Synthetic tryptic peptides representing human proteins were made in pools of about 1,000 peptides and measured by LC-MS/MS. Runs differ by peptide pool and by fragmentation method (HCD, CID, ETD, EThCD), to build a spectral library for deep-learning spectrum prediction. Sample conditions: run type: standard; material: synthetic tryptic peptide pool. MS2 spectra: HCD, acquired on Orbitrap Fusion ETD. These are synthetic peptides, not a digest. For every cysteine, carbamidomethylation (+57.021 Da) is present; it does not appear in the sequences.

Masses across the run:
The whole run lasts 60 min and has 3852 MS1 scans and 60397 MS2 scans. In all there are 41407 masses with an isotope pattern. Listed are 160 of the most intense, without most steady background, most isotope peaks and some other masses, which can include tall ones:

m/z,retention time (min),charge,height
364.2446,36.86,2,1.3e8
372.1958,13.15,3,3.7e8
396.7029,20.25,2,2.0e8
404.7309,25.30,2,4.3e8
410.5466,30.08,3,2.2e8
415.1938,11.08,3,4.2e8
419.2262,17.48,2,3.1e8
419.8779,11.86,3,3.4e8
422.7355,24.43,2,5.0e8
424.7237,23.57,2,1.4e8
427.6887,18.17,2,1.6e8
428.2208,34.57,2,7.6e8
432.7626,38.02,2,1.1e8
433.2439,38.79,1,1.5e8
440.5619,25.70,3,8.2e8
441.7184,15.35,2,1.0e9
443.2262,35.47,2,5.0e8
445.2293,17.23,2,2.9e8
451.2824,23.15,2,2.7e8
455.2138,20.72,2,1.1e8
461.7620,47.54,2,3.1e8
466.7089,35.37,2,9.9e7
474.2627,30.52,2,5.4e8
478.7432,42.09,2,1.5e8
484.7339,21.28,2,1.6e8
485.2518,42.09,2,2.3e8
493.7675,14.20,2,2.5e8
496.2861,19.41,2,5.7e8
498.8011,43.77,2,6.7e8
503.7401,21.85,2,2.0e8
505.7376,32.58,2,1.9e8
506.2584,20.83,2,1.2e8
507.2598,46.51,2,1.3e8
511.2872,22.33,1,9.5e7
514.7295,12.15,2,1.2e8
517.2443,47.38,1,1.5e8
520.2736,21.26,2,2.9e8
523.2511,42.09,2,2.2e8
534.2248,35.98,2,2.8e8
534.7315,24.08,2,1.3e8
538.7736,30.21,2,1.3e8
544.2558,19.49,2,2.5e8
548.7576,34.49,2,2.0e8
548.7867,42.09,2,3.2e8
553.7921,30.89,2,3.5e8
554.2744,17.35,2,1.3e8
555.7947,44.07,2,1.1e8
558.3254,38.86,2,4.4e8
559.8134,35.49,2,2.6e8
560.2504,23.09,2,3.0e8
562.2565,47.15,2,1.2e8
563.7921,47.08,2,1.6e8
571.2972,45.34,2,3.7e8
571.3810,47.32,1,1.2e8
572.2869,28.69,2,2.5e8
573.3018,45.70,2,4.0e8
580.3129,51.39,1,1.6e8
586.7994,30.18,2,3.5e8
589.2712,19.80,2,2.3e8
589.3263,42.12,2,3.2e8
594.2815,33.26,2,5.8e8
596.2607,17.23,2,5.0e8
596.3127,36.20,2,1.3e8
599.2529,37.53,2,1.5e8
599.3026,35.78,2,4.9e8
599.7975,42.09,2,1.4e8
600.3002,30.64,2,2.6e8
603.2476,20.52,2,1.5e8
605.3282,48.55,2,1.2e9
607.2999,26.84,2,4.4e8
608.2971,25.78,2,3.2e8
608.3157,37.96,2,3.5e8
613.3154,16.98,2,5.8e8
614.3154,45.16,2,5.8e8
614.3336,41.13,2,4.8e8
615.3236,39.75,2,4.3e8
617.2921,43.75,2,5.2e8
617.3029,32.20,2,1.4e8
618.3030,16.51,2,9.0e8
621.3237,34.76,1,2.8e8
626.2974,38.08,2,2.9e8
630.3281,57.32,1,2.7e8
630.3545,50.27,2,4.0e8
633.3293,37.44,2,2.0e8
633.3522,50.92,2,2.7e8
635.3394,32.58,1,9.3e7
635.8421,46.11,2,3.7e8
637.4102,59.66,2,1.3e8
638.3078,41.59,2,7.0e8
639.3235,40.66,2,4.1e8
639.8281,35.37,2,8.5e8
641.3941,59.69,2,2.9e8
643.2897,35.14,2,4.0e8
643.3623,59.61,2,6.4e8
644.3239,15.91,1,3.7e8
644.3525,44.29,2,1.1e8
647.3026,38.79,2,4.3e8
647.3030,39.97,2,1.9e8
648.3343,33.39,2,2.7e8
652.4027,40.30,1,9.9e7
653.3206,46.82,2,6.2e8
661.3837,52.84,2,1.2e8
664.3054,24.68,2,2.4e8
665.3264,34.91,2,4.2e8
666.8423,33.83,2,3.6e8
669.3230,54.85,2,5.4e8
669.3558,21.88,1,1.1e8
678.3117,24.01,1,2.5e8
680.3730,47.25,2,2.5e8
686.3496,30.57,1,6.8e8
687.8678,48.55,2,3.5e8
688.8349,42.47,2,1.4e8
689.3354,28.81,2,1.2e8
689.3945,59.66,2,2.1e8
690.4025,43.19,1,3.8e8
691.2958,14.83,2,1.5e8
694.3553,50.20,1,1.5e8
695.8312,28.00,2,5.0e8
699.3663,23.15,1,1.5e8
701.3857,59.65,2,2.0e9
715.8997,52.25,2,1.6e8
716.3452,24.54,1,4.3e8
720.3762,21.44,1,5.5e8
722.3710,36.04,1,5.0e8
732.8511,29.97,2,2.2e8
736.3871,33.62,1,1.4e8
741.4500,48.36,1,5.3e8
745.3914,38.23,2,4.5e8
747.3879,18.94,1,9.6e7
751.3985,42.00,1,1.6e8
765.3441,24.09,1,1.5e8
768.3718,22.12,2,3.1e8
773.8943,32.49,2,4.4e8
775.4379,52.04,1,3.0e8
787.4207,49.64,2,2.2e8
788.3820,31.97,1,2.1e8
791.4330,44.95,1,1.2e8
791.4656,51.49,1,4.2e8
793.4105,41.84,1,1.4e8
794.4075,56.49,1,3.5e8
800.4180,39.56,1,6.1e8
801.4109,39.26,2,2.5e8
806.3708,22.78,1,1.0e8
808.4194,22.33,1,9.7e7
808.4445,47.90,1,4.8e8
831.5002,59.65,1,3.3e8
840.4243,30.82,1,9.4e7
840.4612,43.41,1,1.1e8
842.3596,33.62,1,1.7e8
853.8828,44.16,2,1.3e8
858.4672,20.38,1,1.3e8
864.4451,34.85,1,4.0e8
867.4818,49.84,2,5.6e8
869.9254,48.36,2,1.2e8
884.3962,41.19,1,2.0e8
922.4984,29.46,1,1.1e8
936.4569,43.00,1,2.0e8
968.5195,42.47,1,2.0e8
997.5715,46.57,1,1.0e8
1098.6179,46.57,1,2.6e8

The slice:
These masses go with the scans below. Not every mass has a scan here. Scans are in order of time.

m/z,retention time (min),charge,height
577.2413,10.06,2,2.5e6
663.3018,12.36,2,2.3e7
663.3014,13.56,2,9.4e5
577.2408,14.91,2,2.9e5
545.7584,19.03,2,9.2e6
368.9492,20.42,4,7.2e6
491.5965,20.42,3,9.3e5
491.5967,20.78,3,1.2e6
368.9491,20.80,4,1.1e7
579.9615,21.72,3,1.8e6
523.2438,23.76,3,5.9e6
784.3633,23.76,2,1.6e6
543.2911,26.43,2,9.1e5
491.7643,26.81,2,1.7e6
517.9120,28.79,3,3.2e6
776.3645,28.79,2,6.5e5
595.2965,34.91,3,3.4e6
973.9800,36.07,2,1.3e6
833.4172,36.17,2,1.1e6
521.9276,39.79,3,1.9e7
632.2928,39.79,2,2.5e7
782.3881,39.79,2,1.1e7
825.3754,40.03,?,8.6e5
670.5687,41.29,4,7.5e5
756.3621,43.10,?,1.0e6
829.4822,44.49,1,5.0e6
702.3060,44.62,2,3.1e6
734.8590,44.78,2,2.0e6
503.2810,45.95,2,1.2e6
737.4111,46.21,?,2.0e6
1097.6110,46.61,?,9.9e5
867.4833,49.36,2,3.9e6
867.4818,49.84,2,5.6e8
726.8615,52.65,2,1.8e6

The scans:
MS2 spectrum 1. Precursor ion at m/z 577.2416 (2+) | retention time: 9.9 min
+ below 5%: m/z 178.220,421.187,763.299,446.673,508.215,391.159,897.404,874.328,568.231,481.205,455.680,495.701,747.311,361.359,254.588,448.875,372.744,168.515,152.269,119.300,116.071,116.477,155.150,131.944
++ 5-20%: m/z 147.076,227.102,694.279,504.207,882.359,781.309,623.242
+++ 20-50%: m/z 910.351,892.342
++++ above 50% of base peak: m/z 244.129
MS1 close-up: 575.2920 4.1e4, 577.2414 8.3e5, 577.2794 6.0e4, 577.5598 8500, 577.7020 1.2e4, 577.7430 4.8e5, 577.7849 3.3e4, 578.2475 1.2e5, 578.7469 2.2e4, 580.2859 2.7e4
Top hit: PGEHSDASEPQ - 0.99
Ions assigned: 147.076 [y1 +Q], 244.129 [y2 +P], 421.187 [b4], 508.215 [b5 +S], 623.242 [b6 +D], 694.279 [b7 +A], 781.309 [b8 +S], 391.159 [b8++], 910.351 [b9 +E], 455.680 [b9++], 504.207 [b10++ +P], 227.102 [y2-NH3], 763.299 [b8-H2O], 892.342 [b9-H2O], 446.673 [b9-H2O++], 882.359 [a9], 568.231 [prec-H2O++]

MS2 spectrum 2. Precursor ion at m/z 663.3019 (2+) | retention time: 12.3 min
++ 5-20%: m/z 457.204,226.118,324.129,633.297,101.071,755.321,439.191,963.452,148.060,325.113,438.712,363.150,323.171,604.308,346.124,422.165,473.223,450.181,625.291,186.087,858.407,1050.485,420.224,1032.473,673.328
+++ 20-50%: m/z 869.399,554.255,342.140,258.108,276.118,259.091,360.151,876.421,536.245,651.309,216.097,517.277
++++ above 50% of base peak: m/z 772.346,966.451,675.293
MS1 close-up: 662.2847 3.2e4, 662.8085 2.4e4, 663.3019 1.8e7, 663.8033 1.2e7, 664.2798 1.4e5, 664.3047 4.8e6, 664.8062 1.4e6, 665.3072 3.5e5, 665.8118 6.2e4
Top hit: QGSSPPPPQSSQE - 0.99
Ions assigned: 148.060 [y1 +E], 276.118 [y2 +Q], 363.150 [y3 +S], 450.181 [y4 +S], 675.293 [y6 +PQ], 772.346 [y7 +P], 869.399 [y8 +P], 966.451 [y9 +P], 186.087 [b2 +QG], 360.151 [b4 +SS], 457.204 [b5 +P], 554.255 [b6 +P], 651.309 [b7 +P], 876.421 [b9 +PQ], 963.452 [b10 +S], 1050.485 [b11 +S], 258.108 [y2-H2O], 259.091 [y2-NH3], 346.124 [y3-NH3], 755.321 [y7-NH3], 342.140 [b4-H2O], 439.191 [b5-H2O], 536.245 [b6-H2O], 633.297 [b7-H2O], 858.407 [b9-H2O], 1032.473 [b11-H2O], 101.071 [a1], 216.097 [QS internal], 226.118 [PQ internal], 323.171 [PPQ internal], 420.224 [PPPQ internal], 517.277 [PPPPQ internal], 604.308 [PPPPQS internal], 625.291 [PPQSSQ internal]

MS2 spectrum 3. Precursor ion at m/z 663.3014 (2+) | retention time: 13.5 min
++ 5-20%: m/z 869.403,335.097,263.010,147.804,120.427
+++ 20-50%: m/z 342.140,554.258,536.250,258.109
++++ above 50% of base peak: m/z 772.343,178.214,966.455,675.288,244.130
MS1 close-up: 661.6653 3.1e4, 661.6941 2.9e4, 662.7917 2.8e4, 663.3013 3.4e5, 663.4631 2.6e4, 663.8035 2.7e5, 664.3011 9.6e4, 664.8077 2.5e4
Same precursor as scan 2. Shared peaks include scan 2's b6, y6, y7, y8 and y9.
Top hit: QGSSPPPPQSSQE - 0.90
Ions assigned: 675.288 [y6], 772.343 [y7 +P], 869.403 [y8 +P], 966.455 [y9 +P], 554.258 [b6], 258.109 [y2-H2O], 342.140 [b4-H2O], 536.250 [b6-H2O]

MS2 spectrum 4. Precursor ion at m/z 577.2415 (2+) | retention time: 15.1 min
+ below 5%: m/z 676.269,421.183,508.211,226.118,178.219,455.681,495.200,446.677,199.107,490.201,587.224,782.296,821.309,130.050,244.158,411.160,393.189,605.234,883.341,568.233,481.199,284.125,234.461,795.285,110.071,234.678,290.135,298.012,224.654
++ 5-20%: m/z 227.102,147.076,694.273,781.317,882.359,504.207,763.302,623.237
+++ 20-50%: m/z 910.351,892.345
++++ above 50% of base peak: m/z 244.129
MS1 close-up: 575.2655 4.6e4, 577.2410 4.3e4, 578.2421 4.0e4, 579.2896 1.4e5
The same precursor as scan 1, but 5 min later. Shared peaks include that scan's b6, b7, b8, b9, b9++, b10++, y1 and y2.
Top hit: PGEHSDASEPQ - 0.99
Ions assigned: 147.076 [y1 +Q], 244.129 [y2 +P], 284.125 [b3 +PGE], 421.183 [b4 +H], 508.211 [b5 +S], 623.237 [b6 +D], 694.273 [b7 +A], 781.317 [b8 +S], 910.351 [b9 +E], 455.681 [b9++], 504.207 [b10++ +P], 130.050 [y1-NH3], 226.118 [y2-H2O], 227.102 [y2-NH3], 490.201 [b5-H2O], 605.234 [b6-H2O], 676.269 [b7-H2O], 763.302 [b8-H2O], 892.345 [b9-H2O], 446.677 [b9-H2O++], 495.200 [b10-H2O++], 393.189 [a4], 882.359 [a9], 568.233 [prec-H2O++], 411.160 [GEHS internal], 110.071 [immonium H]

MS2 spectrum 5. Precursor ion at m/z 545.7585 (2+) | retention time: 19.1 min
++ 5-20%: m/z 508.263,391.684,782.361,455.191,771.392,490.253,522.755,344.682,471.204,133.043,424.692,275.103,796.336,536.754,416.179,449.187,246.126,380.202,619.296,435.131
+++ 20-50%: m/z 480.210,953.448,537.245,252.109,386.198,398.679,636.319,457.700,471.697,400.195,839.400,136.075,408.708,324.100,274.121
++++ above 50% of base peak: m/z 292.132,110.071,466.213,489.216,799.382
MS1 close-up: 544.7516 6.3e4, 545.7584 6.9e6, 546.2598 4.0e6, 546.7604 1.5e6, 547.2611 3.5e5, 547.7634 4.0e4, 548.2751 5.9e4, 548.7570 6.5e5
Top hit: HNKQQYCL - 0.99
Ions assigned: 292.132 [y2 +CL], 455.191 [y3 +Y], 839.400 [y6 +KQQ], 953.448 [y7 +N], 252.109 [b2 +HN], 380.202 [b3 +K], 508.263 [b4 +Q], 636.319 [b5 +Q], 799.382 [b6 +Y], 400.195 [b6++], 480.210 [b7++ +C], 274.121 [y2-H2O], 490.253 [b4-H2O], 619.296 [b5-NH3], 782.361 [b6-NH3], 391.684 [b6-NH3++], 471.204 [b7-H2O++], 471.697 [b7-NH3++], 771.392 [a6], 536.754 [prec-H2O++], 537.245 [prec-NH3++], 324.100 [YC internal], 110.071 [immonium H], 133.043 [immonium C(cam)], 136.075 [immonium Y]

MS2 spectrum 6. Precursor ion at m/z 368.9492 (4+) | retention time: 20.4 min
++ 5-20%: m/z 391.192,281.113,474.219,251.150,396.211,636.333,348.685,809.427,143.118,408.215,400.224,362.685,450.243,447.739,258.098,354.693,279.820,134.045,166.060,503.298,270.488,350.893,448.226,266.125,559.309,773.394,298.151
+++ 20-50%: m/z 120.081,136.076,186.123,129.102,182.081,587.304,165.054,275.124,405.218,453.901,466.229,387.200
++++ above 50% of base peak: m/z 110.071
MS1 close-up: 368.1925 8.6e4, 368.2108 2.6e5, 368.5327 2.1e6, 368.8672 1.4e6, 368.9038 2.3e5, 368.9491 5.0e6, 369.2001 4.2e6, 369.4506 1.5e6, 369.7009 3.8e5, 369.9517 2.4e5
Top hit: IHHQAIHGIGKFD - 0.99
Ions assigned: 134.045 [y1 +D], 281.113 [y2 +F], 466.229 [y4 +GK], 636.333 [y6 +GI], 773.394 [y7 +H], 387.200 [y7++], 408.215 [y11+++], 453.901 [y12+++ +H], 251.150 [b2 +IH], 587.304 [b5 +HQA], 279.820 [b7+++ +IH], 447.739 [b8++ +G], 559.309 [a5], 186.123 [GK internal], 266.125 [HQ internal], 275.124 [HH internal], 450.243 [HQAI internal], 474.219 [HHQA internal], 110.071 [immonium H], 120.081 [immonium F]

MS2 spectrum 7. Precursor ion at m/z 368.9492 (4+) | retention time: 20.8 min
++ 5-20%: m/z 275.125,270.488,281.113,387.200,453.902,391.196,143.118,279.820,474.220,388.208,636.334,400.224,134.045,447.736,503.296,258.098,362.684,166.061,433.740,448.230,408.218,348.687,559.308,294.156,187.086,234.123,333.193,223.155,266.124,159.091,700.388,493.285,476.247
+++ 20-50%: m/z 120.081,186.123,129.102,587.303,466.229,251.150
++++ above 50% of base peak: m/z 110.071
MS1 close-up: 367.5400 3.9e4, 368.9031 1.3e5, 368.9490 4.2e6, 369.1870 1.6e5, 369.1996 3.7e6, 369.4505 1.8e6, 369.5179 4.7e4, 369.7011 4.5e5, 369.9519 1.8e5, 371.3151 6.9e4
Same precursor as scan 6 and at about the same time. The peaks in common include that scan's b8++, y1, y2, y4, y6, y7++, y11+++ and y12+++.
Top hit: IHHQAIHGIGKFD - 0.99
Ions assigned: 134.045 [y1 +D], 281.113 [y2 +F], 466.229 [y4 +GK], 636.334 [y6 +GI], 387.200 [y7++ +H], 408.218 [y11+++], 453.902 [y12+++ +H], 251.150 [b2 +IH], 388.208 [b3 +H], 587.303 [b5 +QA], 294.156 [b5++], 700.388 [b6 +I], 279.820 [b7+++ +H], 447.736 [b8++ +G], 391.196 [y3-H2O], 223.155 [a2], 559.308 [a5], 186.123 [GK internal], 266.124 [HQ internal], 275.125 [HH internal], 333.193 [GKF internal], 474.220 [HHQA internal], 110.071 [immonium H], 120.081 [immonium F]

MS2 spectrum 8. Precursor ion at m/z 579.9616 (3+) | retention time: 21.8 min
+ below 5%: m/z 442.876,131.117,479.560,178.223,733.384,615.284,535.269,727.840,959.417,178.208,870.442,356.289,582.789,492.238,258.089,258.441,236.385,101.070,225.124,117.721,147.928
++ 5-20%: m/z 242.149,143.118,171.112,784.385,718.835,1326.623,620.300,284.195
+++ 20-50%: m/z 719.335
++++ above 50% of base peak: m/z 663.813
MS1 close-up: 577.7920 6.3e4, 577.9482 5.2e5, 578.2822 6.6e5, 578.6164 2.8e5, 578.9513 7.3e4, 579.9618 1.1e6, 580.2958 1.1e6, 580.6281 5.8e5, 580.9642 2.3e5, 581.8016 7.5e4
Top hit: AVLQPCQAHLGAKGGSSG - 0.99
Ions assigned: 492.238 [y6], 620.300 [y8 +GA], 733.384 [y9 +L], 870.442 [y10 +H], 535.269 [y12++ +QA], 615.284 [y13++ +C], 1326.623 [y14 +P], 663.813 [y14++], 727.840 [y15++ +Q], 784.385 [y16++ +L], 171.112 [b2 +AV], 284.195 [b3 +L], 718.835 [y15-H2O++], 719.335 [y15-NH3++], 143.118 [a2], 242.149 [LQ internal], 258.089 [PC internal], 101.070 [immonium Q]

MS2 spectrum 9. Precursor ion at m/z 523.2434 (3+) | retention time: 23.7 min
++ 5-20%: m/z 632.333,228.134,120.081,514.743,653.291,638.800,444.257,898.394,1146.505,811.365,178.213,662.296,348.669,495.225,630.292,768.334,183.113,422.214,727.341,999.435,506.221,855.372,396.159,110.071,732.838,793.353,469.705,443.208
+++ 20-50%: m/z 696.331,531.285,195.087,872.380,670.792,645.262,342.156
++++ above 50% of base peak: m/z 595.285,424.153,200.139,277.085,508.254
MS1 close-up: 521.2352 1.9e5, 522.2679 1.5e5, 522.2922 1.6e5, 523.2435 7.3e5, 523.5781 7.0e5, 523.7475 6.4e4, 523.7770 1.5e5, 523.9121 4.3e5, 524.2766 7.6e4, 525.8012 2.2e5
Top hit: NLGHFTSDTSSRM[+15.9949]V - 0.99
Ions assigned: 508.254 [y4], 595.285 [y5 +S], 696.331 [y6 +T], 348.669 [y6++], 811.365 [y7 +D], 898.394 [y8 +S], 999.435 [y9 +T], 1146.505 [y10 +F], 670.792 [y12++ +GH], 727.341 [y13++ +L], 228.134 [b2 +NL], 422.214 [b4 +GH], 872.380 [b8], 444.257 [y4-CH4SO], 531.285 [y5-CH4SO], 632.333 [y6-CH4SO], 793.353 [y7-H2O], 638.800 [y12-CH4SO++], 855.372 [b8-NH3], 200.139 [a2], 195.087 [GH internal], 342.156 [GHF internal], 110.071 [immonium H], 120.081 [immonium F]

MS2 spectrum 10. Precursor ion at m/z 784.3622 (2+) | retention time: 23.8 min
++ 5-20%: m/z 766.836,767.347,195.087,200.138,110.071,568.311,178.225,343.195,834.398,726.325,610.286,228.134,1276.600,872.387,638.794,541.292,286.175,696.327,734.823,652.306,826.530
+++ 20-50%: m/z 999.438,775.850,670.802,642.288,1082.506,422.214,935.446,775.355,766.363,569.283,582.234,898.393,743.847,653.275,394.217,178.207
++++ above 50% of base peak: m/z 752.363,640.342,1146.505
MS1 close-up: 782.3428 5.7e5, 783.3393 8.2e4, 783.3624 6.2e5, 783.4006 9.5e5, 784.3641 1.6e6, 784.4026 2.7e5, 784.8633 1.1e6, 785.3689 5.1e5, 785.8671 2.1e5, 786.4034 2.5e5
The same neutral mass as scan 9, in a different charge state and at about the same time. Recurring here: scan 9's b2, b4, b8, y6, y8, y9, y10 and y12++.
Top hit: NLGHFTSDTSSRM[+15.9949]V - 0.99
Ions assigned: 696.327 [y6], 898.393 [y8 +SD], 999.438 [y9 +T], 1146.505 [y10 +F], 642.288 [y11++ +H], 670.802 [y12++ +G], 228.134 [b2 +NL], 422.214 [b4 +GH], 569.283 [b5 +F], 872.387 [b8 +TSD], 652.306 [b12++], 834.398 [y8-CH4SO], 935.446 [y9-CH4SO], 1082.506 [y10-CH4SO], 610.286 [y11-CH4SO++], 200.138 [a2], 394.217 [a4], 541.292 [a5], 752.363 [prec-CH4SO++], 775.355 [prec-H2O++], 775.850 [prec-NH3++], 195.087 [GH internal], 110.071 [immonium H]

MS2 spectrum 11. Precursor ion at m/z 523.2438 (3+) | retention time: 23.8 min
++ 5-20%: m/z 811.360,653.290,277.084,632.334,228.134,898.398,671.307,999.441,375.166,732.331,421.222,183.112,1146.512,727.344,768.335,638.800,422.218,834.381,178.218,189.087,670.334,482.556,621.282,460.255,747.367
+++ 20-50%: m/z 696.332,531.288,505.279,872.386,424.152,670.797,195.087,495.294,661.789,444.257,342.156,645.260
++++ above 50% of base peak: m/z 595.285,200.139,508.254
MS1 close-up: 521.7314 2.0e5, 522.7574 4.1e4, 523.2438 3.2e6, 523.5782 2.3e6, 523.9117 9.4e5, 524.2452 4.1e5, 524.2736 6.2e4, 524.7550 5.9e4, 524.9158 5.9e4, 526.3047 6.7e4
The same neutral mass as scan 10, at another charge and at about the same time. Recurring here: scan 10's b2, b4, b8, y6, y8, y9, y10 and y12++.
Top hit: NLGHFTSDTSSRM[+15.9949]V - 0.99
Ions assigned: 421.222 [y3 +RM[+15.9949]V], 508.254 [y4 +S], 595.285 [y5 +S], 696.332 [y6 +T], 811.360 [y7 +D], 898.398 [y8 +S], 999.441 [y9 +T], 1146.512 [y10 +F], 670.797 [y12++ +GH], 727.344 [y13++ +L], 228.134 [b2 +NL], 422.218 [b4 +GH], 670.334 [b6 +FT], 872.386 [b8 +SD], 444.257 [y4-CH4SO], 531.288 [y5-CH4SO], 632.334 [y6-CH4SO], 747.367 [y7-CH4SO], 638.800 [y12-CH4SO++], 661.789 [y12-H2O++], 200.139 [a2], 189.087 [TS internal], 195.087 [GH internal], 342.156 [GHF internal]

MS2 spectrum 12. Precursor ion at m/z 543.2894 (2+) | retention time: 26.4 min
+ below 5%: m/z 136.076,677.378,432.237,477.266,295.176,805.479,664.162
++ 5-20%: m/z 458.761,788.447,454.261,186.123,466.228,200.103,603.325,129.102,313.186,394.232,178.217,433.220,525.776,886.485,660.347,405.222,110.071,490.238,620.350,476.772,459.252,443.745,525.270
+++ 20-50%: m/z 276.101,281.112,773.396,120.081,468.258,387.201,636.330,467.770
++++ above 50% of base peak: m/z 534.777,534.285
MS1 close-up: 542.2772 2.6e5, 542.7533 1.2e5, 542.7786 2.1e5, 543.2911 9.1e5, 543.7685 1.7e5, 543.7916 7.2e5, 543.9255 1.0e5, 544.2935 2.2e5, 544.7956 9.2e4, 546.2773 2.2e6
Relative to scan 6, this peptide measures about 387.20 Da lighter. Recurring here: scan 6's y2, y4, y6, y7 and y7++. Moved by the same mass: scan 6's b5 to 200.103 (b2 here).
Top hit: QAIHGIGKFD - 0.99
Ions assigned: 281.112 [y2 +FD], 466.228 [y4 +GK], 636.330 [y6 +GI], 773.396 [y7 +H], 387.201 [y7++], 886.485 [y8 +I], 443.745 [y8++], 200.103 [b2 +QA], 313.186 [b3 +I], 620.350 [b6 +HGI], 677.378 [b7 +G], 805.479 [b8 +K], 476.772 [b9++ +F], 295.176 [b3-H2O], 432.237 [b4-H2O], 433.220 [b4-NH3], 490.238 [b5-NH3], 603.325 [b6-NH3], 660.347 [b7-NH3], 788.447 [b8-NH3], 394.232 [b8-H2O++], 467.770 [b9-H2O++], 468.258 [b9-NH3++], 534.285 [prec-H2O++], 534.777 [prec-NH3++], 186.123 [GK internal], 110.071 [immonium H], 120.081 [immonium F]

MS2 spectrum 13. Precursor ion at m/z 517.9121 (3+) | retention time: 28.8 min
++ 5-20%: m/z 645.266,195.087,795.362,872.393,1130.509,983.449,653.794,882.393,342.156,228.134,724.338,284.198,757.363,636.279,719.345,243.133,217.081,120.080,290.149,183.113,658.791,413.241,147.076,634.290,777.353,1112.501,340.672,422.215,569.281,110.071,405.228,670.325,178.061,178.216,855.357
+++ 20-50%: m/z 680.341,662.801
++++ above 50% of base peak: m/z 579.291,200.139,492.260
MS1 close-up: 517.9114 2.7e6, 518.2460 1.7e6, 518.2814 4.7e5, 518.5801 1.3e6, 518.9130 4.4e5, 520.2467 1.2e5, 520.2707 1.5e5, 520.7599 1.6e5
Compared with scan 9, the neutral mass is about 15.99 Da lighter. The peaks in common include that scan's b2, b4 and b8. Moved by the same mass, divided by the ion's charge: scan 9's y4 to 492.260, y5 to 579.291, y6 to 680.341, y6++ to 340.672, y7 to 795.362.
Top hit: NLGHFTSDTSSRMV - 0.99
Ions assigned: 405.228 [y3 +RMV], 492.260 [y4 +S], 579.291 [y5 +S], 290.149 [y5++], 680.341 [y6 +T], 340.672 [y6++], 795.362 [y7 +D], 882.393 [y8 +S], 983.449 [y9 +T], 1130.509 [y10 +F], 634.290 [y11++ +H], 662.801 [y12++ +G], 719.345 [y13++ +L], 228.134 [b2 +NL], 422.215 [b4 +GH], 569.281 [b5 +F], 670.325 [b6 +T], 757.363 [b7 +S], 872.393 [b8 +D], 777.353 [y7-H2O], 1112.501 [y10-H2O], 653.794 [y12-H2O++], 855.357 [b8-NH3], 200.139 [a2], 195.087 [GH internal], 217.081 [DT internal], 342.156 [GHF internal], 110.071 [immonium H], 120.080 [immonium F]

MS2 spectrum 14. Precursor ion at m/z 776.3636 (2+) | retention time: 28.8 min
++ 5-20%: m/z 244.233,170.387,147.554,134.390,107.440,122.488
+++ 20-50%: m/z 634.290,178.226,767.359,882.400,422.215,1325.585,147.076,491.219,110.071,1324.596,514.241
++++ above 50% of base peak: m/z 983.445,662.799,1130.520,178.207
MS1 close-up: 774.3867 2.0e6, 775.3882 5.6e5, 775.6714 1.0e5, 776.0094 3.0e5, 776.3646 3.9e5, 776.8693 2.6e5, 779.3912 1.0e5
Same neutral mass as scan 13, in a different charge state and at about the same time. Recurring here: scan 13's b4, y8, y9, y10, y11++ and y12++.
Top hit: NLGHFTSDTSSRMV - 0.90
Ions assigned: 882.400 [y8], 983.445 [y9 +T], 1130.520 [y10 +F], 634.290 [y11++ +H], 1324.596 [y12 +G], 662.799 [y12++], 422.215 [b4], 767.359 [prec-H2O++], 110.071 [immonium H]

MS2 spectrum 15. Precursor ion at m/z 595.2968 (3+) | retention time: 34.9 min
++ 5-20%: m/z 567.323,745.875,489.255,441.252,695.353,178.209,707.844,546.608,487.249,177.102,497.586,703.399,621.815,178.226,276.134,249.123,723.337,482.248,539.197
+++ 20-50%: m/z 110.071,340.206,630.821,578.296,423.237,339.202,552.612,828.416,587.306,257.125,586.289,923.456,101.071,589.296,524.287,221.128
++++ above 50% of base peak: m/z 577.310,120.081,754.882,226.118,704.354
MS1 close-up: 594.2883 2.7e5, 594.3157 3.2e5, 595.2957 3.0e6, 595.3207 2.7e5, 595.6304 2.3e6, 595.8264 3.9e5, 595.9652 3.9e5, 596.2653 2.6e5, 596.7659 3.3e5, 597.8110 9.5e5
Top hit: FTQFSHLTVHESIHT - 0.99
Ions assigned: 257.125 [y2 +HT], 586.289 [y5 +ESI], 723.337 [y6 +H], 923.456 [y8 +TV], 587.306 [y10++ +HL], 630.821 [y11++ +S], 704.354 [y12++ +F], 249.123 [b2 +FT], 707.844 [b12++], 578.296 [y10-H2O++], 621.815 [y11-H2O++], 695.353 [y12-H2O++], 221.128 [a2], 589.296 [prec-H2O+++], 276.134 [QF internal], 101.071 [immonium Q], 110.071 [immonium H], 120.081 [immonium F]

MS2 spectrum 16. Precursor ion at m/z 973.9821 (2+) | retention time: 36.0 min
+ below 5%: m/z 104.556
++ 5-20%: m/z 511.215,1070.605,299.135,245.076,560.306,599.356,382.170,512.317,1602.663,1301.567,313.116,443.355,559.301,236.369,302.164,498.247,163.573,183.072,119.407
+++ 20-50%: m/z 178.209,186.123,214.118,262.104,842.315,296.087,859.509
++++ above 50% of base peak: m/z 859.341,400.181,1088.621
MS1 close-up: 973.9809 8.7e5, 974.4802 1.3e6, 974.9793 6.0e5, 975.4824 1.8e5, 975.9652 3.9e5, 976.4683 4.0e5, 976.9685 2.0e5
Top hit: GDVGASGEQ[+0.9840]GIPGPPGPQGIR - 0.50
Ions assigned: 1088.621 [y11], 400.181 [b5], 859.341 [b10], 382.170 [b5-H2O], 842.315 [b10-NH3]

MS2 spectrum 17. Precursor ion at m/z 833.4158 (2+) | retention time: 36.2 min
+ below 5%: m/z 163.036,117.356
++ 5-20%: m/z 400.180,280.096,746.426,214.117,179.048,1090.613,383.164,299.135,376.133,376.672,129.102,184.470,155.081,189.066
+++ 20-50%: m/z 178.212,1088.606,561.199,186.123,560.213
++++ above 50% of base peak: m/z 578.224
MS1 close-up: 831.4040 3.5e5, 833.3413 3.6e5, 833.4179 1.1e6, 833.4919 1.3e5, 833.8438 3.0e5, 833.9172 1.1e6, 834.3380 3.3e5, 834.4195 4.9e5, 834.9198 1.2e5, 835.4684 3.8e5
Top hit: NVGKLSFITQPSNTC - 0.90
Ions assigned: 179.048 [y1 +C], 280.096 [y2 +T], 578.224 [y5 +PSN], 214.117 [b2 +NV], 746.426 [b7], 1088.606 [b10 +ITQ], 376.133 [y3-H2O], 560.213 [y5-H2O], 561.199 [y5-NH3], 186.123 [a2], 299.135 [PSN internal], 400.180 [PSNT internal]

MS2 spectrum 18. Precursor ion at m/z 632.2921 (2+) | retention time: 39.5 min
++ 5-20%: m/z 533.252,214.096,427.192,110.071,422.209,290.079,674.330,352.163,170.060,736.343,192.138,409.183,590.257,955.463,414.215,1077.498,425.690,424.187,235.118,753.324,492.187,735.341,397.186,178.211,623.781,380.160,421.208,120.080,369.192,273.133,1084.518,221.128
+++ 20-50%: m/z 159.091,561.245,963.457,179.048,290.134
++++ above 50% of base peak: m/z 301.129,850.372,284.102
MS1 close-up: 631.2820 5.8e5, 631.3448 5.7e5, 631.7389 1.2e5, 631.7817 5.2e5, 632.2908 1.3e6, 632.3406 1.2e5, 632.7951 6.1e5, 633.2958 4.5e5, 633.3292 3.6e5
Top hit: WNLPYYHPSS - 0.99
Ions assigned: 290.134 [y3 +PSS], 427.192 [y4 +H], 590.257 [y5 +Y], 753.324 [y6 +Y], 850.372 [y7 +P], 425.690 [y7++], 963.457 [y8 +L], 1077.498 [y9 +N], 301.129 [b2 +WN], 414.215 [b3 +L], 674.330 [b5 +PY], 409.183 [y4-H2O], 284.102 [b2-NH3], 397.186 [b3-NH3], 273.133 [a2], 623.781 [prec-NH3++], 235.118 [HP internal], 424.187 [PYY internal], 561.245 [PYYH internal], 110.071 [immonium H], 159.091 [immonium W]

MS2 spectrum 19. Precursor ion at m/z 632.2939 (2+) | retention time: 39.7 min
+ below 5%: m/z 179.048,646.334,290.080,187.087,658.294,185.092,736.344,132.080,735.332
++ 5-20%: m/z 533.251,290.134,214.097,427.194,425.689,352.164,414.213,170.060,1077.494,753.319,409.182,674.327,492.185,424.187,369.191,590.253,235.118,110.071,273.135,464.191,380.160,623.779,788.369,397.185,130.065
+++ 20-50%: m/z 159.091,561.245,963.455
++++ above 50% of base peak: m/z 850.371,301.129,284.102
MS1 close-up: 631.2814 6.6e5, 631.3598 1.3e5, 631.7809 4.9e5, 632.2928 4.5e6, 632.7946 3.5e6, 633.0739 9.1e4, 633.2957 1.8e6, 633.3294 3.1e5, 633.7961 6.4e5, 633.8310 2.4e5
Same precursor as scan 18 and at about the same time. The peaks in common include scan 18's y3, y4, y5, y6, y7, y7++, y8 and y9.
Top hit: WNLPYYHPSS - 0.99
Ions assigned: 290.134 [y3 +PSS], 427.194 [y4 +H], 590.253 [y5 +Y], 753.319 [y6 +Y], 850.371 [y7 +P], 425.689 [y7++], 963.455 [y8 +L], 1077.494 [y9 +N], 301.129 [b2 +WN], 414.213 [b3 +L], 674.327 [b5 +PY], 409.182 [y4-H2O], 284.102 [b2-NH3], 397.185 [b3-NH3], 273.135 [a2], 646.334 [a5], 623.779 [prec-NH3++], 185.092 [PS internal], 235.118 [HP internal], 424.187 [PYY internal], 464.191 [YYH internal], 561.245 [PYYH internal], 658.294 [PYYHP internal], 110.071 [immonium H], 159.091 [immonium W]

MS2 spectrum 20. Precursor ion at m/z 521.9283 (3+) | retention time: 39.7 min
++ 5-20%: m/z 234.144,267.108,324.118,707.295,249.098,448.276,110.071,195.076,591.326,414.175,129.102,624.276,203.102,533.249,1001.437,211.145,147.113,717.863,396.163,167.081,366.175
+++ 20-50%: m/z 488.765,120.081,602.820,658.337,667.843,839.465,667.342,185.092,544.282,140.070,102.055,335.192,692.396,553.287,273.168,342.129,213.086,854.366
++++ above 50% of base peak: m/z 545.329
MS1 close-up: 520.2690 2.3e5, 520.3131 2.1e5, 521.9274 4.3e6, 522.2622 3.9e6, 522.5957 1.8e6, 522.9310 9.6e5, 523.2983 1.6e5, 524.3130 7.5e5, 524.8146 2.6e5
Top hit: ETEVEHFFPLTSK - 0.99
Ions assigned: 147.113 [y1 +K], 234.144 [y2 +S], 335.192 [y3 +T], 448.276 [y4 +L], 545.329 [y5 +P], 273.168 [y5++], 692.396 [y6 +F], 839.465 [y7 +F], 488.765 [y8++ +H], 553.287 [y9++ +E], 602.820 [y10++ +V], 667.342 [y11++ +E], 717.863 [y12++ +T], 129.102 [y1-H2O], 544.282 [y9-H2O++], 658.337 [y11-H2O++], 213.086 [b2-H2O], 342.129 [b3-H2O], 707.295 [b6-H2O], 854.366 [b7-H2O], 1001.437 [b8-H2O], 102.055 [a1], 203.102 [a2], 211.145 [PL internal], 249.098 [EH-H2O internal], 267.108 [EH internal], 366.175 [VEH internal], 396.163 [EHF-H2O internal], 414.175 [EHF internal], 110.071 [immonium H], 120.081 [immonium F], 667.843 [y11++ isotope]

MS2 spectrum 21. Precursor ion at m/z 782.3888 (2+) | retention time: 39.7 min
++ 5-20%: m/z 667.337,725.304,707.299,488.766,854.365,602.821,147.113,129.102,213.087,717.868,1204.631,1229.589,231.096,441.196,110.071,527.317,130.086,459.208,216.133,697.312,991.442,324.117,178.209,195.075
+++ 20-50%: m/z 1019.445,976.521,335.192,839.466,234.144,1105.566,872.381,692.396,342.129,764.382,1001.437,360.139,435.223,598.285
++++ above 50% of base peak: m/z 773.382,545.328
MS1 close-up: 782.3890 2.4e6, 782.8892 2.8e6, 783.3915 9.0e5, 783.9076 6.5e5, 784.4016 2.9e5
Same neutral mass as scan 20, at another charge and at about the same time. The peaks in common include scan 20's y3, y5, y6, y7, y8++, y10++, y11++ and y12++.
Top hit: ETEVEHFFPLTSK - 0.99
Ions assigned: 147.113 [y1 +K], 234.144 [y2 +S], 335.192 [y3 +T], 545.328 [y5 +PL], 692.396 [y6 +F], 839.466 [y7 +F], 976.521 [y8 +H], 488.766 [y8++], 1105.566 [y9 +E], 1204.631 [y10 +V], 602.821 [y10++], 667.337 [y11++ +E], 717.868 [y12++ +T], 231.096 [b2 +ET], 360.139 [b3 +E], 459.208 [b4 +V], 725.304 [b6 +EH], 872.381 [b7 +F], 1019.445 [b8 +F], 1229.589 [b10 +PL], 129.102 [y1-H2O], 130.086 [y1-NH3], 216.133 [y2-H2O], 527.317 [y5-H2O], 213.087 [b2-H2O], 342.129 [b3-H2O], 441.196 [b4-H2O], 707.299 [b6-H2O], 854.365 [b7-H2O], 1001.437 [b8-H2O], 697.312 [a6], 773.382 [prec-H2O++], 110.071 [immonium H]

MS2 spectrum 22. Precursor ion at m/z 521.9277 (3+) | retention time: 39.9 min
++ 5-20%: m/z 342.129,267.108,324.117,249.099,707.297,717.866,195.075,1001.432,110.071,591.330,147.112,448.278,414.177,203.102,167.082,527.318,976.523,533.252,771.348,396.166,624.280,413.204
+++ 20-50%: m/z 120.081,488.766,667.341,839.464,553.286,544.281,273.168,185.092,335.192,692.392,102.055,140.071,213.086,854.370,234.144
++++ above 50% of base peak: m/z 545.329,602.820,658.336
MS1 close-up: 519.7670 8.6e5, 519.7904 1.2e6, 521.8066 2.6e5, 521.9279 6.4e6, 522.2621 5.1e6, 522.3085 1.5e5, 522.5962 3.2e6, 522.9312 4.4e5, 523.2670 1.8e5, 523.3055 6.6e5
Same neutral mass as scan 21, in a different charge state and at about the same time. Recurring here: scan 21's y5, y6, y7, y8, y8++, y10++, y11++ and y12++.
Top hit: ETEVEHFFPLTSK - 0.99
Ions assigned: 147.112 [y1 +K], 234.144 [y2 +S], 335.192 [y3 +T], 448.278 [y4 +L], 545.329 [y5 +P], 273.168 [y5++], 692.392 [y6 +F], 839.464 [y7 +F], 976.523 [y8 +H], 488.766 [y8++], 553.286 [y9++ +E], 602.820 [y10++ +V], 667.341 [y11++ +E], 717.866 [y12++ +T], 527.318 [y5-H2O], 544.281 [y9-H2O++], 658.336 [y11-H2O++], 213.086 [b2-H2O], 342.129 [b3-H2O], 707.297 [b6-H2O], 854.370 [b7-H2O], 1001.432 [b8-H2O], 102.055 [a1], 203.102 [a2], 249.099 [EH-H2O internal], 267.108 [EH internal], 396.166 [EHF-H2O internal], 414.177 [EHF internal], 110.071 [immonium H], 120.081 [immonium F]

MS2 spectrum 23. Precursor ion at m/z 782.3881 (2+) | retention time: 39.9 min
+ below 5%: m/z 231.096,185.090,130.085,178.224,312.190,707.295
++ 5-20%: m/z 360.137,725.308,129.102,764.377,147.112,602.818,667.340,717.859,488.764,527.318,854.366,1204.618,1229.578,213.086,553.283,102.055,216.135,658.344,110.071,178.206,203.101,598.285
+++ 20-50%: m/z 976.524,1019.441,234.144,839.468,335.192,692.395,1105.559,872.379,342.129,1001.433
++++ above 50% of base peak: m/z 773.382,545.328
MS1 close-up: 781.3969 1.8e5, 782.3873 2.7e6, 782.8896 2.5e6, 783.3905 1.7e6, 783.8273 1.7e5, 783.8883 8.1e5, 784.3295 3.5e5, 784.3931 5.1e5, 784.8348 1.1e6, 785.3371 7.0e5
The same neutral mass as scan 22, in a different charge state and at about the same time. Recurring here: that scan's y6, y7, y8, y8++, y9++, y10++, y11++ and y12++.
Top hit: ETEVEHFFPLTSK - 0.99
Ions assigned: 147.112 [y1 +K], 234.144 [y2 +S], 335.192 [y3 +T], 545.328 [y5 +PL], 692.395 [y6 +F], 839.468 [y7 +F], 976.524 [y8 +H], 488.764 [y8++], 1105.559 [y9 +E], 553.283 [y9++], 1204.618 [y10 +V], 602.818 [y10++], 667.340 [y11++ +E], 717.859 [y12++ +T], 231.096 [b2 +ET], 360.137 [b3 +E], 725.308 [b6 +VEH], 872.379 [b7 +F], 1019.441 [b8 +F], 1229.578 [b10 +PL], 129.102 [y1-H2O], 130.085 [y1-NH3], 216.135 [y2-H2O], 527.318 [y5-H2O], 658.344 [y11-H2O++], 213.086 [b2-H2O], 342.129 [b3-H2O], 707.295 [b6-H2O], 854.366 [b7-H2O], 1001.433 [b8-H2O], 102.055 [a1], 203.101 [a2], 773.382 [prec-H2O++], 312.190 [PLT internal], 110.071 [immonium H]

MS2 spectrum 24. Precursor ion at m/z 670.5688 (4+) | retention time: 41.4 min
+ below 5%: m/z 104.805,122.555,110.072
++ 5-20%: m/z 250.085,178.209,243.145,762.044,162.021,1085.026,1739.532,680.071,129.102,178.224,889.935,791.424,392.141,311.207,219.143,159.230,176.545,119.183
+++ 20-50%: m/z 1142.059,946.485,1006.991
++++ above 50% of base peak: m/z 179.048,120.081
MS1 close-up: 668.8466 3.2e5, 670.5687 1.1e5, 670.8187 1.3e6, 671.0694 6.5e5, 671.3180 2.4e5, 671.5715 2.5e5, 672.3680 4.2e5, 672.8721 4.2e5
Top hit: GVSSLLPNHHHPHGPPGGLFEDFAC - 0.60
Ions assigned: 179.048 [y1 +C], 250.085 [y2 +A], 889.935 [b18++], 946.485 [b19++ +L], 1142.059 [b22++ +FED], 129.102 [a2], 110.072 [immonium H], 120.081 [immonium F]

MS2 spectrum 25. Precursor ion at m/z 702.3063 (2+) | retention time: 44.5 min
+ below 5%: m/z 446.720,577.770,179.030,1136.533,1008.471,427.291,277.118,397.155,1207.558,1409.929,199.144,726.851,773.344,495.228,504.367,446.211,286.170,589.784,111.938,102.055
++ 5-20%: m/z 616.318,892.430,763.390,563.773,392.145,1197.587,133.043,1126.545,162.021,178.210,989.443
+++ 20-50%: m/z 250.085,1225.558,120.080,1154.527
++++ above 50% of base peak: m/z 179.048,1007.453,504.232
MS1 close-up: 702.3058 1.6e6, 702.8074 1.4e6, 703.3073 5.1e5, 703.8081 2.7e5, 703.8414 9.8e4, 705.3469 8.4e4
Top hit: HGPPGGLFEDFAC - 0.99
Ions assigned: 179.048 [y1 +C], 250.085 [y2 +A], 397.155 [y3 +F], 446.211 [b5], 616.318 [b7 +GL], 763.390 [b8 +F], 892.430 [b9 +E], 446.720 [b9++], 1007.453 [b10 +D], 504.232 [b10++], 1154.527 [b11 +F], 577.770 [b11++], 1225.558 [b12 +A], 989.443 [b10-H2O], 495.228 [b10-H2O++], 1136.533 [b11-H2O], 1207.558 [b12-H2O], 277.118 [FE internal], 392.145 [FED internal], 102.055 [immonium E], 120.080 [immonium F], 133.043 [immonium C(cam)]

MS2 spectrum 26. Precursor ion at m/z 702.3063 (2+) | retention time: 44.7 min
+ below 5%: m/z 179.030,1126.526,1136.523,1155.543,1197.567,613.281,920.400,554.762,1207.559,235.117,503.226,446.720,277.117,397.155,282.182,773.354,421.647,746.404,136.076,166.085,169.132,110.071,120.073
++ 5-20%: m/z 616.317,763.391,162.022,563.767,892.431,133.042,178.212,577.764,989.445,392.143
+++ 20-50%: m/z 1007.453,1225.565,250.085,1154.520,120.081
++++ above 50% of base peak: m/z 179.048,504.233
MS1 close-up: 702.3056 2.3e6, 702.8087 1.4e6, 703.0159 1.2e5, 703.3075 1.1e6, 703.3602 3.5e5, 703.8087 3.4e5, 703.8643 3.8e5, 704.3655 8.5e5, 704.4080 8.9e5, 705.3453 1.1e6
The same precursor as scan 25 and at about the same time. Recurring here: scan 25's b10, b10++, b11, b11++, b12, y1, y2 and y3.
Top hit: HGPPGGLFEDFAC - 0.99
Ions assigned: 179.048 [y1 +C], 250.085 [y2 +A], 397.155 [y3 +F], 503.226 [b6], 616.317 [b7 +L], 763.391 [b8 +F], 892.431 [b9 +E], 446.720 [b9++], 1007.453 [b10 +D], 504.233 [b10++], 1154.520 [b11 +F], 577.764 [b11++], 1225.565 [b12 +A], 613.281 [b12++], 989.445 [b10-H2O], 1136.523 [b11-H2O], 1207.559 [b12-H2O], 1126.526 [a11], 1197.567 [a12], 277.117 [FE internal], 392.143 [FED internal], 110.071 [immonium H], 120.081 [immonium F], 133.042 [immonium C(cam)]

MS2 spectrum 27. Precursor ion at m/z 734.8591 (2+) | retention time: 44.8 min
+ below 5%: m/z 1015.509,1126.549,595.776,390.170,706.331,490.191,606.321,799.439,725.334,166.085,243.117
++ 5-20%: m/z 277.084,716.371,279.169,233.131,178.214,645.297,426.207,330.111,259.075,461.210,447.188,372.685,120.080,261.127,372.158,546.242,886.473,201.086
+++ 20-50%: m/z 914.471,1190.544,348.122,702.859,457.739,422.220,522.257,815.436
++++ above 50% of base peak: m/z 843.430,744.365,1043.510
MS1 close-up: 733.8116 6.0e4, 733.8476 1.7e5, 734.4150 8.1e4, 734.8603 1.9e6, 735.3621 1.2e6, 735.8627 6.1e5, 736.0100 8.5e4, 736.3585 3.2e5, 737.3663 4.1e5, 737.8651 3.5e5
Top hit: DRSSAQVVAEM[+15.9949]LF - 0.99
Ions assigned: 166.085 [y1 +F], 279.169 [y2 +L], 426.207 [y3 +M[+15.9949]], 645.297 [b6], 744.365 [b7 +V], 372.685 [b7++], 843.430 [b8 +V], 422.220 [b8++], 914.471 [b9 +A], 457.739 [b9++], 1043.510 [b10 +E], 522.257 [b10++], 1190.544 [b11 +M[+15.9949]], 595.776 [b11++], 1126.549 [b11-CH4SO], 716.371 [a7], 815.436 [a8], 886.473 [a9], 1015.509 [a10], 702.859 [prec-CH4SO++], 201.086 [AE internal], 233.131 [M[+15.9949]L-CO internal], 259.075 [EM[+15.9949]-H2O internal], 261.127 [M[+15.9949]L internal], 277.084 [EM[+15.9949] internal], 330.111 [AEM[+15.9949]-H2O internal], 348.122 [AEM[+15.9949] internal], 372.158 [EM[+15.9949]L-H2O internal], 390.170 [EM[+15.9949]L internal], 447.188 [VAEM[+15.9949] internal], 120.080 [immonium F]

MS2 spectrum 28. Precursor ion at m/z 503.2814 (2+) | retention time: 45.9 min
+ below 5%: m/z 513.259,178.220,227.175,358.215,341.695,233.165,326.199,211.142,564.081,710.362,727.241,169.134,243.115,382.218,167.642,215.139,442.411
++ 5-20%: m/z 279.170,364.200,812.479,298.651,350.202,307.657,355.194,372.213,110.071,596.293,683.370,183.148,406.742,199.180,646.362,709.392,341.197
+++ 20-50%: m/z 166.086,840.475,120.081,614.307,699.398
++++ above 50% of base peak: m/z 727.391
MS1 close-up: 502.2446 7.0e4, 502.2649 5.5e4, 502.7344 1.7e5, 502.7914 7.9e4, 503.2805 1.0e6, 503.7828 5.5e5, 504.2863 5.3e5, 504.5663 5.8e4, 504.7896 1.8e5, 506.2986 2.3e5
Top hit: PRQMTLLF - 0.99
Ions assigned: 166.086 [y1 +F], 279.170 [y2 +L], 382.218 [b3 +PRQ], 513.259 [b4 +M], 614.307 [b5 +T], 307.657 [b5++], 727.391 [b6 +L], 364.200 [b6++], 840.475 [b7 +L], 596.293 [b5-H2O], 298.651 [b5-H2O++], 710.362 [b6-NH3], 355.194 [b6-H2O++], 699.398 [a6], 812.479 [a7], 199.180 [LL-CO internal], 215.139 [TL internal], 227.175 [LL internal], 120.081 [immonium F]

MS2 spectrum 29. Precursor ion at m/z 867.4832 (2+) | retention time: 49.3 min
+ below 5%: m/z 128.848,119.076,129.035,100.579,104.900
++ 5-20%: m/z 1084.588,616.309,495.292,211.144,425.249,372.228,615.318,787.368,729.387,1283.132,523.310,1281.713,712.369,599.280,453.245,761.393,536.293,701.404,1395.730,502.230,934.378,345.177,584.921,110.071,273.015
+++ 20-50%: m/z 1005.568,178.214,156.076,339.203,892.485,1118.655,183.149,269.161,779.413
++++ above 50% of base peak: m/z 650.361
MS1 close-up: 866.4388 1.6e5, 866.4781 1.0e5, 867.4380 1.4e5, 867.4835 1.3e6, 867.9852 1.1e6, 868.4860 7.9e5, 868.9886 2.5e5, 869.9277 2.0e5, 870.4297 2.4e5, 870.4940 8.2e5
Top hit: GSAWTILLLTENFLR - 0.85
Ions assigned: 779.413 [y6], 892.485 [y7 +L], 1005.568 [y8 +L], 1118.655 [y9 +L], 616.309 [b6], 729.387 [b7 +L], 761.393 [y6-H2O]
Likely interfering peptide: PLQNYLLLEPQGVLH (2+), giving 156.076 [y1], 211.144 [b2], 269.161 [y2], 339.203 [b3], 425.249 [y4], 453.245 [b4], 650.361 [y6], 1281.713 [y11]

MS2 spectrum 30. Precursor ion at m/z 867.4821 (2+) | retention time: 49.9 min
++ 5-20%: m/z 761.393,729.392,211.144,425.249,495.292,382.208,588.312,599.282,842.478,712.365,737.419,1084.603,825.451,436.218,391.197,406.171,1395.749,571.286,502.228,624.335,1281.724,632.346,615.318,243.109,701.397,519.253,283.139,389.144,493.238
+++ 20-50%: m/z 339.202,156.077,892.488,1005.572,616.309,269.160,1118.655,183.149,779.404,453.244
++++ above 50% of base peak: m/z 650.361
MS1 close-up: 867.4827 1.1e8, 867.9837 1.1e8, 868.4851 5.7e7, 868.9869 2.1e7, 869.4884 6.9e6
Top hit: PLQNYLLLEPQGVLH - 0.90
Ions assigned: 156.077 [y1 +H], 269.160 [y2 +L], 425.249 [y4 +GV], 650.361 [y6 +PQ], 779.404 [y7 +E], 892.488 [y8 +L], 1005.572 [y9 +L], 1118.655 [y10 +L], 1281.724 [y11 +Y], 211.144 [b2 +PL], 339.202 [b3 +Q], 453.244 [b4 +N], 616.309 [b5 +Y], 729.392 [b6 +L], 842.478 [b7 +L], 1084.603 [b9 +LE], 761.393 [y7-H2O], 436.218 [b4-NH3], 599.282 [b5-NH3], 712.365 [b6-NH3], 825.451 [b7-NH3], 183.149 [a2], 588.312 [a5], 701.397 [a6], 243.109 [QN internal], 283.139 [PQG internal], 382.208 [PQGV internal], 391.197 [NYL internal], 406.171 [QNY internal], 495.292 [PQGVL internal], 519.253 [LQNY internal]

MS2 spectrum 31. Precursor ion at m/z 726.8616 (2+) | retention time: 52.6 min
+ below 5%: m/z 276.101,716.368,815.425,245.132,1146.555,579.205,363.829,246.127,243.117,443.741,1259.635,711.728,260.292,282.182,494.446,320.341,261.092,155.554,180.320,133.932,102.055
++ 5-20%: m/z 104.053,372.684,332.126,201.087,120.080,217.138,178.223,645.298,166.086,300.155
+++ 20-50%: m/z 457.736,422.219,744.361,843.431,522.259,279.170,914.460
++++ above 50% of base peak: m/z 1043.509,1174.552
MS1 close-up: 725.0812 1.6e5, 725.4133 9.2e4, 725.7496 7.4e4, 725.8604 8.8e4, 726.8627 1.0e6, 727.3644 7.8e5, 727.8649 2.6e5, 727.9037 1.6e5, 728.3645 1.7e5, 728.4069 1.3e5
Compared with scan 27, this peptide measures about 16.00 Da lighter. The peaks in common include scan 27's b8, b8++, b9, b9++, b10, b10++, y1 and y2. Shifted by that mass: that scan's b11 to 1174.552.
Top hit: DRSSAQVVAEMLF - 0.99
Ions assigned: 166.086 [y1 +F], 279.170 [y2 +L], 645.298 [b6], 744.361 [b7 +V], 372.684 [b7++], 843.431 [b8 +V], 422.219 [b8++], 914.460 [b9 +A], 457.736 [b9++], 1043.509 [b10 +E], 522.259 [b10++], 1174.552 [b11 +M], 716.368 [a7], 1146.555 [a11], 201.087 [AE internal], 217.138 [ML-CO internal], 245.132 [ML internal], 261.092 [EM internal], 300.155 [VAE internal], 332.126 [AEM internal], 102.055 [immonium E], 104.053 [immonium M], 120.080 [immonium F]

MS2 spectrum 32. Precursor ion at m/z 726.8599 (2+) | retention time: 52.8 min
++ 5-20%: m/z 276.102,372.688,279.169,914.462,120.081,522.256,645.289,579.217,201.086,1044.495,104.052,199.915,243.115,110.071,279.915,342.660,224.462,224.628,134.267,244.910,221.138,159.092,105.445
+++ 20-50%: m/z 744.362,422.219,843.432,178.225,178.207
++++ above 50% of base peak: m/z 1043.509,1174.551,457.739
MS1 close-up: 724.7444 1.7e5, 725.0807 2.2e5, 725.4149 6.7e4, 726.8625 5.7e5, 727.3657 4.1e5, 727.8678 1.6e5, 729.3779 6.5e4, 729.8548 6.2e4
Same precursor as scan 31 and at about the same time. The peaks in common include scan 31's b8, b8++, b9, b9++, b10, b10++, b11 and y2.
Top hit: DRSSAQVVAEMLF - 0.99
Ions assigned: 279.169 [y2 +LF], 645.289 [b6], 744.362 [b7 +V], 372.688 [b7++], 843.432 [b8 +V], 422.219 [b8++], 914.462 [b9 +A], 457.739 [b9++], 1043.509 [b10 +E], 522.256 [b10++], 1174.551 [b11 +M], 201.086 [AE internal], 104.052 [immonium M], 120.081 [immonium F]

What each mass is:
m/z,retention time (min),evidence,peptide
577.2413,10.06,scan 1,PGEHSDASEPQ
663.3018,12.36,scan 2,QGSSPPPPQSSQE
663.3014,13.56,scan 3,QGSSPPPPQSSQE
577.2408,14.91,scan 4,PGEHSDASEPQ
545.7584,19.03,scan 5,HNKQQYCL
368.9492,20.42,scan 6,IHHQAIHGIGKFD
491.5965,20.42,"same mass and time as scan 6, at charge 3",IHHQAIHGIGKFD
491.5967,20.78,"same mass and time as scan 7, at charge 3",IHHQAIHGIGKFD
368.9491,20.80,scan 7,IHHQAIHGIGKFD
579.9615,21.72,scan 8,AVLQPCQAHLGAKGGSSG
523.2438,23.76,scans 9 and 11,NLGHFTSDTSSRM[+15.9949]V
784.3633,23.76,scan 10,NLGHFTSDTSSRM[+15.9949]V
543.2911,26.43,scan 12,QAIHGIGKFD
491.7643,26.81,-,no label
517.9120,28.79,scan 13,NLGHFTSDTSSRMV
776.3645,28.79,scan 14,NLGHFTSDTSSRMV
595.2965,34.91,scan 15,FTQFSHLTVHESIHT
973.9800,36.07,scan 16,GDVGASGEQ[+0.9840]GIPGPPGPQGIR (only a guess)
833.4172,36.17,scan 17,NVGKLSFITQPSNTC
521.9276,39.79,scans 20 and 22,ETEVEHFFPLTSK
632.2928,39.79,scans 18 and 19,WNLPYYHPSS
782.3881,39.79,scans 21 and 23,ETEVEHFFPLTSK
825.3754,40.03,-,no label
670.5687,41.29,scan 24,GVSSLLPNHHHPHGPPGGLFEDFAC (uncertain)
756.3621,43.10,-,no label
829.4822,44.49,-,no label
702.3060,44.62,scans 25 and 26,HGPPGGLFEDFAC
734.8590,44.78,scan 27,DRSSAQVVAEM[+15.9949]LF
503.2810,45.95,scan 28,PRQMTLLF
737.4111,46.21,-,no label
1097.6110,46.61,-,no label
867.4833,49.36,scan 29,GSAWTILLLTENFLR
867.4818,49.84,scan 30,PLQNYLLLEPQGVLH
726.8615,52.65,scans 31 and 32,DRSSAQVVAEMLF